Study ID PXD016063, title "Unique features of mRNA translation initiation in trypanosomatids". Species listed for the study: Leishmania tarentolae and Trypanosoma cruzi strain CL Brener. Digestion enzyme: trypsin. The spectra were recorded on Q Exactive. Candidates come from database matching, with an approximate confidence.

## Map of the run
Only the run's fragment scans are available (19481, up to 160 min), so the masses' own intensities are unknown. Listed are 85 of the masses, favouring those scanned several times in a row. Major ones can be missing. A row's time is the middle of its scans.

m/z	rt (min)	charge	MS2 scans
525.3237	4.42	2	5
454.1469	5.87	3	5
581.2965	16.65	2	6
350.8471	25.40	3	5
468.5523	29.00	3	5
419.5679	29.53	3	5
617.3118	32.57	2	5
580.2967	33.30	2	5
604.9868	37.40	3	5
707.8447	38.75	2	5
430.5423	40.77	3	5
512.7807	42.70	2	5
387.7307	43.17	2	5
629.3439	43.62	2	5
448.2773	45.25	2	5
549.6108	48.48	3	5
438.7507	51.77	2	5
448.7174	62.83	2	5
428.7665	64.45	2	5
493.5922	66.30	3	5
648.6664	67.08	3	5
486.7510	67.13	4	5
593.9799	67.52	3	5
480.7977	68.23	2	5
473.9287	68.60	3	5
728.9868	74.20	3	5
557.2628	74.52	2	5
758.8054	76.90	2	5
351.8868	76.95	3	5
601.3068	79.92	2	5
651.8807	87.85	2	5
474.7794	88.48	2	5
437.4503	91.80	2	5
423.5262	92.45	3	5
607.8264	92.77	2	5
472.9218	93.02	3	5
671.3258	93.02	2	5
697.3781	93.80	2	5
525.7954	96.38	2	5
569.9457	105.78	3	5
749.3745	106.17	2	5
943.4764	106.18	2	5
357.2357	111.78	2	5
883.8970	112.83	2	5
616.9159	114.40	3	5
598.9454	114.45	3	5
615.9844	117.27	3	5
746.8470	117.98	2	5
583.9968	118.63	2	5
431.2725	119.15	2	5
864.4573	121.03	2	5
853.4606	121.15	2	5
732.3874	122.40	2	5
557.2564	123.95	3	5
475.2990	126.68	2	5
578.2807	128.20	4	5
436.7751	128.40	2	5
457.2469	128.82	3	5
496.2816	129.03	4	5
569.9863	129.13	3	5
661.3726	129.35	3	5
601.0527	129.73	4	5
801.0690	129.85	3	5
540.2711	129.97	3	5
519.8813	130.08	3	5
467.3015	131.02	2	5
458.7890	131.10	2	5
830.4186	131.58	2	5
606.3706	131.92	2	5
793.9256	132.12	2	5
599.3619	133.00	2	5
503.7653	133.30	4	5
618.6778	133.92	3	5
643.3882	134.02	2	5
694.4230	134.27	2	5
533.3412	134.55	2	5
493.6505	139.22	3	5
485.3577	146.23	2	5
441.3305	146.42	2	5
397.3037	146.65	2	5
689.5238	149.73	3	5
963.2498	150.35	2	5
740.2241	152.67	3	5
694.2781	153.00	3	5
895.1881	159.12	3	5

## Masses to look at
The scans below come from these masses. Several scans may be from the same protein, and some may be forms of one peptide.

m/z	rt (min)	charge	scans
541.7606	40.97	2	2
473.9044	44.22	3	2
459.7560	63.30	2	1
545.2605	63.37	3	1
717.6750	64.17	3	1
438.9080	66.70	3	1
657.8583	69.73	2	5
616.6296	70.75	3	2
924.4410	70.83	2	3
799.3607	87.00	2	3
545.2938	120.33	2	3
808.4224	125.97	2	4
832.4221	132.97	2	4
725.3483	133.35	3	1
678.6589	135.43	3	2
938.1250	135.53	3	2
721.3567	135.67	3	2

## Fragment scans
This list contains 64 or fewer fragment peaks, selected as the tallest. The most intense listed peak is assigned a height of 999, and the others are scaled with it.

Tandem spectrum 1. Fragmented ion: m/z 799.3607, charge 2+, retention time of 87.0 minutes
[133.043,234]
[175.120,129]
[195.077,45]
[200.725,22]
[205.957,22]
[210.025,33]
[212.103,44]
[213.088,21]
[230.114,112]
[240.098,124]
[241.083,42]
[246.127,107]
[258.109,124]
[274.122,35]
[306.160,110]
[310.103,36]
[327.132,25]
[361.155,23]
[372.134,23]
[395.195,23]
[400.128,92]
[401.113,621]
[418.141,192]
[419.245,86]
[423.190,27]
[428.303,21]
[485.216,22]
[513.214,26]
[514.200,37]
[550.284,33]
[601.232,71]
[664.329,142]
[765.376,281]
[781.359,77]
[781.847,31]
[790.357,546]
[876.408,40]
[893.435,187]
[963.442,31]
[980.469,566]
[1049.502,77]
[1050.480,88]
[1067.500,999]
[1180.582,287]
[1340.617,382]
Marked peaks: C(cam) immonium (133.043); y1 (175.120); a2 (230.114); b2-18 (240.098); b2-17 (241.083); C(cam)L-28 internal (246.127); b2 (258.109); C(cam)L internal (274.122); y2 (306.160); C(cam)LS internal (361.155); b3-18 (400.128); b3-17 (401.113); b3 (418.141); y3 (419.245); b4-18 (513.214); b4-17 (514.200); y4 (550.284); b5-17 (601.232); y5 (664.329); y6 (765.376); p-18^2+ (790.357); y7-17 (876.408); y7 (893.435); y8-17 (963.442); y8 (980.469); y9-17 (1050.480); y9 (1067.500); y10 (1180.582); y11 (1340.617)
Match: QEC(cam)LSSQTNMLMR [99%]
Source protein: NIPSNAP domain-containing protein (Tc00.1047053506337.50, Q4DKY3, Trypanosoma cruzi)

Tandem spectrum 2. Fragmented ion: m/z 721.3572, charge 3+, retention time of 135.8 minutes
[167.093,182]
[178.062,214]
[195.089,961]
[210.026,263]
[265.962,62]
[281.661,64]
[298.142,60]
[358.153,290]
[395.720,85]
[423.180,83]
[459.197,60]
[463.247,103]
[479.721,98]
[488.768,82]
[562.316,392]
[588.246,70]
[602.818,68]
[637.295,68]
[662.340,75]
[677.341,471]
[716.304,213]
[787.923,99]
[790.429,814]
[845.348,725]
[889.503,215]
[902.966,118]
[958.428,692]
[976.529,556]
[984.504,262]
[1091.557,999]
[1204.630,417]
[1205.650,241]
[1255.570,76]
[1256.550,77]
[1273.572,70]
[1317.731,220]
Marked peaks: a2 (167.093); b2 (195.089); y4^2+ (281.661); b3 (358.153); y6^2+ (395.720); b8^2+ (423.180); b4 (459.197); y3 (463.247); b9^2+ (479.721); y8^2+ (488.768); y4 (562.316); b5 (588.246); y10^2+ (602.818); b12^2+ (637.295); y5 (677.341); b7 (716.304); y14^2+ (787.923); y6 (790.429); b8 (845.348); y7 (889.503); y16^2+ (902.966); b9 (958.428); y8 (976.529); y17^2+ (984.504); y9 (1091.557); y10 (1204.630); b12-18 (1255.570); b12 (1273.572); y11 (1317.731)
Match: GHYTEGAELIDSVLDVC(cam)RK [99%]
Source protein: Tubulin beta chain (P08562, Trypanosoma cruzi)

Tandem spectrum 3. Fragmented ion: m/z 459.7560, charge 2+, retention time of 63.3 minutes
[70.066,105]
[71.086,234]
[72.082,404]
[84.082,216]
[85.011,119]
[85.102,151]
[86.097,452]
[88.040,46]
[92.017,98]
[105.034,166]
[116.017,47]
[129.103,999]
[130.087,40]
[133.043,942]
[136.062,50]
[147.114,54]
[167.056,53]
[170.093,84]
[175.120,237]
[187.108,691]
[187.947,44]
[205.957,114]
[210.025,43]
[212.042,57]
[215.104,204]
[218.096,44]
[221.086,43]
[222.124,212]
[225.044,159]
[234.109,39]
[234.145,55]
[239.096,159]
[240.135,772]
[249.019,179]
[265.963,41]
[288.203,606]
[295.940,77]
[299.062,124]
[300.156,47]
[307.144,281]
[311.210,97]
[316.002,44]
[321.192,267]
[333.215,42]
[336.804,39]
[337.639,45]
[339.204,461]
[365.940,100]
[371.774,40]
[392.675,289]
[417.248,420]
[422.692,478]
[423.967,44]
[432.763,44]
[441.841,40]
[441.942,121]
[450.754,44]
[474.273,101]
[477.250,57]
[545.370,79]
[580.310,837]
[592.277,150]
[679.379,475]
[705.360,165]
Marked peaks: V immonium (72.082); K-17 immonium (84.082); L/I immonium (86.097); y1 (175.120); b2-18 (222.124); b2 (240.135); y2 (288.203); a3 (311.210); b3-18 (321.192); b3 (339.204); y3 (417.248); p-18^2+ (450.754); y4 (580.310); y5 (679.379)
Match: (pyro)-QKVYELR [99%]
Source protein: NIPSNAP domain-containing protein (Tc00.1047053506337.50, Q4DKY3, Trypanosoma cruzi)

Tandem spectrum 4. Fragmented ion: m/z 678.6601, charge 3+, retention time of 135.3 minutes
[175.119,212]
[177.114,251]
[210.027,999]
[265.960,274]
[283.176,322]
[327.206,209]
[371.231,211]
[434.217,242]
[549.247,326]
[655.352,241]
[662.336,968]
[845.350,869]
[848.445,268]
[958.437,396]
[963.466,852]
Relative to scan 2, this peptide measures about 128.09 Da lighter. Shared peaks include scan 2's b8 and b9. Moved by the same mass: that scan's y4 to 434.217 (y3 here), y5 to 549.247 (y4 here), y6 to 662.336 (y5 here), y8 to 848.445 (y7 here), y9 to 963.466 (y8 here).
Marked peaks: y1 (175.119); y3 (434.217); y4 (549.247); y5 (662.336); b8 (845.350); y7 (848.445); b9 (958.437); y8 (963.466)
Match: GHYTEGAELIDSVLDVC(cam)R [90%]
Source protein: Tubulin beta chain (P08562, Trypanosoma cruzi)

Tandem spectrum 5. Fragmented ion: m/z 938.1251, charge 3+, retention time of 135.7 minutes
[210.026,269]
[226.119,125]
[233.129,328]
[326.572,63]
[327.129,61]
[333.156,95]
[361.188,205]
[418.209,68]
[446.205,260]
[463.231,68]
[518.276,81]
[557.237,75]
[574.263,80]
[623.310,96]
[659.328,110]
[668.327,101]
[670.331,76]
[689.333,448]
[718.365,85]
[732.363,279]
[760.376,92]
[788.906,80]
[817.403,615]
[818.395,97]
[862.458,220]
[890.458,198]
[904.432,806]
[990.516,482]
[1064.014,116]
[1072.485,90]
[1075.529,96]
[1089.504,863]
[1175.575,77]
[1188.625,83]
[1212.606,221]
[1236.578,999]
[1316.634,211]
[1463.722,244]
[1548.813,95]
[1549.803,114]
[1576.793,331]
Marked peaks: b3 (226.119); PDN internal (327.129); FGQ internal (333.156); a5 (418.209); b5 (446.205); y4 (518.276); b6-17 (557.237); b6 (574.263); b7-17 (670.331); y6 (689.333); b13^2+ (732.363); y7 (760.376); b14^2+ (788.906); y8 (817.403); y9 (904.432); b9 (990.516); y11-17 (1072.485); y11 (1089.504); y21-17^2+ (1175.575); y22^2+ (1212.606); y12 (1236.578); b12 (1316.634); b13 (1463.722); b14 (1576.793)
Match: AGPYGQIFRPDNFIFGQSGAGNNWAK [50%]; or AGPYGQLFRPDNFIFGQSGAGNNWAK [50%]
The sequence fits with Ile and with Leu.
Source protein: Tubulin beta chain (P08562, Trypanosoma cruzi)

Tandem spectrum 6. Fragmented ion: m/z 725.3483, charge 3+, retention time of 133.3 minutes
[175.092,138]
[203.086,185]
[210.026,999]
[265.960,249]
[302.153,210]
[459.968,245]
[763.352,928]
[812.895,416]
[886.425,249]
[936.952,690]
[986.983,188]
Marked peaks: a2 (175.092); b2 (203.086); b3 (302.153); y12^2+ (763.352); y13^2+ (812.895); y14^2+ (886.425); y15^2+ (936.952)
Match: MAVTFVGNNTC(cam)IQEMFRR [90%]
Source protein: Tubulin beta chain (P08562, Trypanosoma cruzi)

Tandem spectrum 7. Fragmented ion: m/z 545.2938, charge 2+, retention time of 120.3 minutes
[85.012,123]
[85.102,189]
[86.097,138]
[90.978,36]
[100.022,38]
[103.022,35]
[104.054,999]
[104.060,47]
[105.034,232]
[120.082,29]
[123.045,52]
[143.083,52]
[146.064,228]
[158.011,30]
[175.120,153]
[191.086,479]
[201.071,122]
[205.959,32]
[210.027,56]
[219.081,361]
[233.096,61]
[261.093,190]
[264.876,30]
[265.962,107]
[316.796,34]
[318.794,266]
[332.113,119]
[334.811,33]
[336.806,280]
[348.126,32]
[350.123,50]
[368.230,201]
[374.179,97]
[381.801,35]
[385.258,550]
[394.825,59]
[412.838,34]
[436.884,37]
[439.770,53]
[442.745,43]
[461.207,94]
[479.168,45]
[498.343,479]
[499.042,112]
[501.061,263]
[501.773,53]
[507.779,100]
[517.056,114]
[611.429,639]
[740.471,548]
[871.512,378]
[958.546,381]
Marked peaks: L/I immonium (86.097); M immonium (104.054); y1 (175.120); a2 (191.086); b2-18 (201.071); b2 (219.081); ME-28 internal (233.096); ME internal (261.093); b3-18 (332.113); SME internal (348.126); b3 (350.123); y3-17 (368.230); MEL internal (374.179); y3 (385.258); SMEL internal (461.207); b4 (479.168); y4 (498.343); y5 (611.429); y6 (740.471); y7 (871.512); y8 (958.546)
Match: MSMELLPLR [99%]
Source protein: NIPSNAP domain-containing protein (Tc00.1047053506337.50, Q4DKY3, Trypanosoma cruzi)

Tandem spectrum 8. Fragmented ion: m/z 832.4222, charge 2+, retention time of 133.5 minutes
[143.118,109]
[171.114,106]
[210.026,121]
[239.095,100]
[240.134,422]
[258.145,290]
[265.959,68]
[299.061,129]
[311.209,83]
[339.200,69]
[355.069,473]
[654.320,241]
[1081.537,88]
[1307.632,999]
Marked peaks: a2 (143.118); b2 (171.114); b3-18 (240.134); b3 (258.145); b4-18 (339.200); y11^2+ (654.320); y9 (1081.537); y11 (1307.632)
Match: GLSVPELTQQMFDAK [90%]
Source protein: a variant or close relative of Tubulin beta chain (P08562, Trypanosoma cruzi)

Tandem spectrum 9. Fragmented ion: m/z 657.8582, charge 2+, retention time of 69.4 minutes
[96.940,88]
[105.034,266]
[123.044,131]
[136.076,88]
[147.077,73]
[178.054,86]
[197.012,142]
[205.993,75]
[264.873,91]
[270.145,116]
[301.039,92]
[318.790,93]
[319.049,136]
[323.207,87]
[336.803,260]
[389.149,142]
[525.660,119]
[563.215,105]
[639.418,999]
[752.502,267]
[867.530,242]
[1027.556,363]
Marked peaks: a2 (147.077); b3-18 (270.145); PPK internal (323.207); IC(cam)D internal (389.149); b5 (563.215); y6 (639.418); y7 (752.502); y8 (867.530); y9 (1027.556)
Match: SSIC(cam)DIPPKGLK [90%]
Source protein: Tubulin beta chain (P08562, Trypanosoma cruzi)

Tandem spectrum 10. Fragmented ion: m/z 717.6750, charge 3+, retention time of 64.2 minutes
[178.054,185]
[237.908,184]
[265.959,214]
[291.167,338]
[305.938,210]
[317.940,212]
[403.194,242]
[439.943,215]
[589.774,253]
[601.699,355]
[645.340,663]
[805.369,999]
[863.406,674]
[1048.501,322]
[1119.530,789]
Marked peaks: y3 (291.167); b6^2+ (403.194); b5 (645.340); b6 (805.369); y8 (863.406); y10 (1048.501); y11 (1119.530)
Match: M(ox)REIVC(cam)VQAGQC(cam)GNQIGSK [90%]
Source protein: Tubulin beta chain (P08562, Trypanosoma cruzi)

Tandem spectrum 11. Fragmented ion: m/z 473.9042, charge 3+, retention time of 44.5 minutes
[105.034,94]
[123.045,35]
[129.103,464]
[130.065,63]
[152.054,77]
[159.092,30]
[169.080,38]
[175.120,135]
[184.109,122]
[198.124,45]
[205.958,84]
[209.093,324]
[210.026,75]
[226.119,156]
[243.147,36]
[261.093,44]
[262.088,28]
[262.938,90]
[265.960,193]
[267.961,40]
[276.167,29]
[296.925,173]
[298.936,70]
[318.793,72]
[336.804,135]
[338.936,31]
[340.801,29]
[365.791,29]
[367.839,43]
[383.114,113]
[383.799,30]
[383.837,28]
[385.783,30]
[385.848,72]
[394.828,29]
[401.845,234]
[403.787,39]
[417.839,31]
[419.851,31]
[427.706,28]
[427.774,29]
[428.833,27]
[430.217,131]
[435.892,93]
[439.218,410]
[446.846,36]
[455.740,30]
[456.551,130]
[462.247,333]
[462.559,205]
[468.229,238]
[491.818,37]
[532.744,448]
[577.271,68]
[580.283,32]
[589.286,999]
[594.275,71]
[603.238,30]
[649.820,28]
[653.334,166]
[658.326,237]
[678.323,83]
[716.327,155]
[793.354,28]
Marked peaks: W immonium (159.092); y1 (175.120); b2-17 (226.119); b2 (243.147); y2 (276.167); y10^3+ (435.892); y3 (462.247); p-17^3+ (468.229); y8^2+ (532.744); y4 (577.271); y9-18^2+ (580.283); y9^2+ (589.286); y10^2+ (653.334); y5 (678.323); y6 (793.354)
Match: NKIDRDTDWTR [99%]
Source protein: NIPSNAP domain-containing protein (Tc00.1047053506337.50, Q4DKY3, Trypanosoma cruzi)

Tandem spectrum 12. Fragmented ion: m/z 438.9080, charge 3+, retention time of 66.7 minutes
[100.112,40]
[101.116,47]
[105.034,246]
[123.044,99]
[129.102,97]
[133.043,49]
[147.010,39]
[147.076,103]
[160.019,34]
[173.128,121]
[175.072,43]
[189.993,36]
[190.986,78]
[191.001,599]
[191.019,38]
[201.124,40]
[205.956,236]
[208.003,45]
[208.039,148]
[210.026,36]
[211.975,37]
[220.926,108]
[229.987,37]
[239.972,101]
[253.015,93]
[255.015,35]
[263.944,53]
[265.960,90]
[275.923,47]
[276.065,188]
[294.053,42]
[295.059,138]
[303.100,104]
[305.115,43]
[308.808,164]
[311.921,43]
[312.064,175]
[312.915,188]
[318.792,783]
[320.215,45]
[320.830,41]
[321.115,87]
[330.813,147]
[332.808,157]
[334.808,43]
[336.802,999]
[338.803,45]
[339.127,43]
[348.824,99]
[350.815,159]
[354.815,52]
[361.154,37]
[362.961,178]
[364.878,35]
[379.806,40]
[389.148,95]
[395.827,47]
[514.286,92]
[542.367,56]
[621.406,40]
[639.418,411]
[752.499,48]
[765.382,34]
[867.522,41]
Same neutral mass as scan 9, at another charge, but 3 min earlier. Shared peaks include that scan's y6, y7 and y8.
Marked peaks: y1-18 (129.102); C(cam) immonium (133.043); a2 (147.076); b2 (175.072); y6^2+ (320.215); y9^2+ (514.286); y5 (542.367); y6 (639.418); y7 (752.499); y8 (867.522)
Match: SSIC(cam)DIPPKGLK [90%]
Source protein: Tubulin beta chain (P08562, Trypanosoma cruzi)

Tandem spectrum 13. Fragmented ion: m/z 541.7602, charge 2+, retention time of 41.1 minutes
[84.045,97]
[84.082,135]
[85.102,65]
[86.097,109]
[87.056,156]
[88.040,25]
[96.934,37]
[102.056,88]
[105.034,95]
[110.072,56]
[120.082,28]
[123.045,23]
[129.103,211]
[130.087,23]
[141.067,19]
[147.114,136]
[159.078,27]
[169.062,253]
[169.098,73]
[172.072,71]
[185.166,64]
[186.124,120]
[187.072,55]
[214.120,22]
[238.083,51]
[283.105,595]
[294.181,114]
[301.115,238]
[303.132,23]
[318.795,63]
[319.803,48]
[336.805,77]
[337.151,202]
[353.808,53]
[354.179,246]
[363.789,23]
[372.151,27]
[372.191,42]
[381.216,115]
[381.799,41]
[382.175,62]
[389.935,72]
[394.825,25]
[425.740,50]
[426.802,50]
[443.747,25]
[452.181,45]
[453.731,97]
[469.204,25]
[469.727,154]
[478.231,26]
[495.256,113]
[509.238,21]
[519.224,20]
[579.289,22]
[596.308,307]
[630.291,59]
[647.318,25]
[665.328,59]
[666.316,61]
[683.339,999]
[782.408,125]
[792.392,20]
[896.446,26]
Marked peaks: E-18 immonium (84.045); K-17 immonium (84.082); N immonium (87.056); a1 (102.056); F immonium (120.082); y1-18 (129.103); y1-17 (130.087); y1 (147.114); a2 (159.078); b2-18 (169.062); GN internal (172.072); NV-28 internal (186.124); b2 (187.072); NV internal (214.120); b3-18 (283.105); y2 (294.181); b3 (301.115); STN internal (303.132); y3 (381.216); b4-18 (382.175); b5-18 (469.204); y4-17 (478.231); y4 (495.256); y5 (596.308); y6-18 (665.328); y6-17 (666.316); y6 (683.339); y7 (782.408); y8 (896.446)
Match: EGNVSTNSFK [99%]
Source protein: NIPSNAP domain-containing protein (Tc00.1047053506337.50, Q4DKY3, Trypanosoma cruzi)

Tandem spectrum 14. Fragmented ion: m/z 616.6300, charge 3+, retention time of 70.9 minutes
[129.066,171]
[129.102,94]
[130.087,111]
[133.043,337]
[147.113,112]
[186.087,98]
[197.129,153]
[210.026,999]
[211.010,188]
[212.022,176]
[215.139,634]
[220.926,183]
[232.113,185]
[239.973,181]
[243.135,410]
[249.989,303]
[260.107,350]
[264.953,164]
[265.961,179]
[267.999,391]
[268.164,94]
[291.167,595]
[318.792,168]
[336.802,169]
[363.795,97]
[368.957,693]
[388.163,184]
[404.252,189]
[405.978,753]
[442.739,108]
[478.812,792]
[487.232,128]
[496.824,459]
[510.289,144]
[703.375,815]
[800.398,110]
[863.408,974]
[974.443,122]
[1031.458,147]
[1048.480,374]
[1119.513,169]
Compared with scan 10, the neutral mass is about 303.13 Da lighter. The peaks in common include that scan's y3, y8 and y10.
Marked peaks: y1-18 (129.102); y1-17 (130.087); C(cam) immonium (133.043); y1 (147.113); a2 (215.139); b2 (243.135); y3 (291.167); C(cam)VQ internal (388.163); y4 (404.252); y9-18^2+ (487.232); y7 (703.375); b7 (800.398); y8 (863.408); y9-17 (974.443); y10-17 (1031.458); y10 (1048.480)
Match: EIVC(cam)VQAGQC(cam)GNQIGSK [99%]
Source protein: Tubulin beta chain (P08562, Trypanosoma cruzi)

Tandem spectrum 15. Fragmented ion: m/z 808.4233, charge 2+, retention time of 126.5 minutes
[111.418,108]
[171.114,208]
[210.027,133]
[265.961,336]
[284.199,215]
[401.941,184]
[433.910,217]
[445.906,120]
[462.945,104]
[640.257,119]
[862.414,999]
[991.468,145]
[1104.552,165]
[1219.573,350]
Marked peaks: b2 (171.114); b3 (284.199); y8 (862.414); y10 (1104.552); y11 (1219.573)
Match: AVLIDLEPGTMDSVR [90%]
Source protein: Tubulin beta chain (P08562, Trypanosoma cruzi)

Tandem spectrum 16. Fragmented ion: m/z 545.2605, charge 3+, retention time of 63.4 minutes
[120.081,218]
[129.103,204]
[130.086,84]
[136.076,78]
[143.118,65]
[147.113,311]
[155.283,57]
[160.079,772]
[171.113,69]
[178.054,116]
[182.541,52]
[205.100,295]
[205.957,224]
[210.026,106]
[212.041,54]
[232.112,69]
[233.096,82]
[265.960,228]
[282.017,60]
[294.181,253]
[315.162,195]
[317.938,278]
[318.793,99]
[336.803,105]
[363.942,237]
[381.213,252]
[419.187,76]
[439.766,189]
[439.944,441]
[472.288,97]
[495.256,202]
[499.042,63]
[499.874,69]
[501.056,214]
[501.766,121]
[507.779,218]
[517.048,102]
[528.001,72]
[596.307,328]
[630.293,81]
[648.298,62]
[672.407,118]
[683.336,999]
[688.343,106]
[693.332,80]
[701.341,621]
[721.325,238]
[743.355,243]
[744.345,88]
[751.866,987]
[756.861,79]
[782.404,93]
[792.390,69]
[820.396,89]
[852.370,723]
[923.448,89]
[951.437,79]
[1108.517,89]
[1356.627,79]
Compared with scan 13, the neutral mass is about 551.25 Da heavier. Recurring here: scan 13's y1, y2, y3, y4, y5, y6 and y7. Moved by the same mass: that scan's b3 to 852.370 (b7 here).
Marked peaks: F immonium (120.081); y1-18 (129.103); y1-17 (130.086); Y immonium (136.076); y1 (147.113); a2 (205.100); b2 (233.096); y2 (294.181); y3 (381.213); y4 (495.256); y5 (596.307); y6 (683.336); y12^2+ (701.341); y13-17^2+ (743.355); y13^2+ (751.866); y7 (782.404); b7 (852.370); b8 (951.437)
Match: MTYREGNVSTNSFK [99%]
Source protein: NIPSNAP domain-containing protein (Tc00.1047053506337.50, Q4DKY3, Trypanosoma cruzi)

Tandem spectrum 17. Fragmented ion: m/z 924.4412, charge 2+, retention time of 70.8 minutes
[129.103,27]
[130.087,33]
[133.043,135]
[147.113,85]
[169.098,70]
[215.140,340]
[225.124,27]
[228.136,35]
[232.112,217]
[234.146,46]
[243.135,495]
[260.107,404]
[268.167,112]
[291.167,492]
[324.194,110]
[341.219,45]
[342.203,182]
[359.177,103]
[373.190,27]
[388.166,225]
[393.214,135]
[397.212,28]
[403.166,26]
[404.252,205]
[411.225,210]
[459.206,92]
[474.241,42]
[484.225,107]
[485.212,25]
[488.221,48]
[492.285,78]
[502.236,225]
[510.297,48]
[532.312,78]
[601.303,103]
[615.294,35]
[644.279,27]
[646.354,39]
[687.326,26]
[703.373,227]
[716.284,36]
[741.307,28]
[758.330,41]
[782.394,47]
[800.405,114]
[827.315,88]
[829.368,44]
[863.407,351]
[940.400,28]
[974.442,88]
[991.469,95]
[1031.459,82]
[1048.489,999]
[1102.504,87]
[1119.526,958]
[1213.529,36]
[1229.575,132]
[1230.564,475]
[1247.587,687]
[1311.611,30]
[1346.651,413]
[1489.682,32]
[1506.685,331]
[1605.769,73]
The same neutral mass as scan 14, at another charge and at about the same time. The peaks in common include that scan's b2, b7, y1, y3, y4, y7, y8 and y10.
Marked peaks: y1-18 (129.103); y1-17 (130.087); C(cam) immonium (133.043); y1 (147.113); a2 (215.140); b2-18 (225.124); VQ internal (228.136); VC(cam)-28 internal (232.112); y2 (234.146); b2 (243.135); VC(cam) internal (260.107); y3 (291.167); b3-18 (324.194); b3 (342.203); VC(cam)V internal (359.177); IVC(cam) internal (373.190); C(cam)VQ internal (388.166); y4 (404.252); C(cam)VQA internal (459.206); a4 (474.241); b4-18 (484.225); b4 (502.236); y5 (532.312); b5 (601.303); y12-18^2+ (615.294); y6 (646.354); y7 (703.373); b7-18 (782.394); b7 (800.405); y8 (863.407); y9-17 (974.442); y9 (991.469); y10-17 (1031.459); y10 (1048.489); y11-17 (1102.504); y11 (1119.526); y12-18 (1229.575); y12-17 (1230.564); y12 (1247.587); y13 (1346.651); y14 (1506.685); y15 (1605.769)
Match: EIVC(cam)VQAGQC(cam)GNQIGSK [99%]
Source protein: Tubulin beta chain (P08562, Trypanosoma cruzi)

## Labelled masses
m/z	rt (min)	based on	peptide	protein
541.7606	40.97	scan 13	EGNVSTNSFK	NIPSNAP domain-containing protein (Q4DKY3)
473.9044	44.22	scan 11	NKIDRDTDWTR	NIPSNAP domain-containing protein (Q4DKY3)
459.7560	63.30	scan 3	(pyro)-QKVYELR	NIPSNAP domain-containing protein (Q4DKY3)
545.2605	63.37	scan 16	MTYREGNVSTNSFK	NIPSNAP domain-containing protein (Q4DKY3)
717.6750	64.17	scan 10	M(ox)REIVC(cam)VQAGQC(cam)GNQIGSK	Tubulin beta chain (P08562)
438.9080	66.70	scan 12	SSIC(cam)DIPPKGLK	Tubulin beta chain (P08562)
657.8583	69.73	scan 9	SSIC(cam)DIPPKGLK	Tubulin beta chain (P08562)
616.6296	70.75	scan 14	EIVC(cam)VQAGQC(cam)GNQIGSK	Tubulin beta chain (P08562)
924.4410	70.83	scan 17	EIVC(cam)VQAGQC(cam)GNQIGSK	Tubulin beta chain (P08562)
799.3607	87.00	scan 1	QEC(cam)LSSQTNMLMR	NIPSNAP domain-containing protein (Q4DKY3)
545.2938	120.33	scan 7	MSMELLPLR	NIPSNAP domain-containing protein (Q4DKY3)
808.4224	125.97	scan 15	AVLIDLEPGTMDSVR	Tubulin beta chain (P08562)
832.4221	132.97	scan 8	GLSVPELTQQMFDAK	a variant or close relative of Tubulin beta chain (P08562)
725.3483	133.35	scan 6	MAVTFVGNNTC(cam)IQEMFRR	Tubulin beta chain (P08562)
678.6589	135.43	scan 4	GHYTEGAELIDSVLDVC(cam)R	Tubulin beta chain (P08562)
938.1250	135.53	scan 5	AGPYGQIFRPDNFIFGQSGAGNNWAK (I or L uncertain)	Tubulin beta chain (P08562)
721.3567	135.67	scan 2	GHYTEGAELIDSVLDVC(cam)RK	Tubulin beta chain (P08562)

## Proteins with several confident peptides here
- Scans 1, 3, 7, 11, 13 and 16: 6 peptides of NIPSNAP domain-containing protein (Tc00.1047053506337.50, Q4DKY3, Trypanosoma cruzi). These scans cover residues 14-20, 35-43, 80-90 and 97-123 of its 198 residues.
- Scans 2, 4, 5, 6, 8, 9, 10, 12, 14, 15 and 17: 9 peptides of Tubulin beta chain (P08562, Trypanosoma cruzi) or of its close relatives.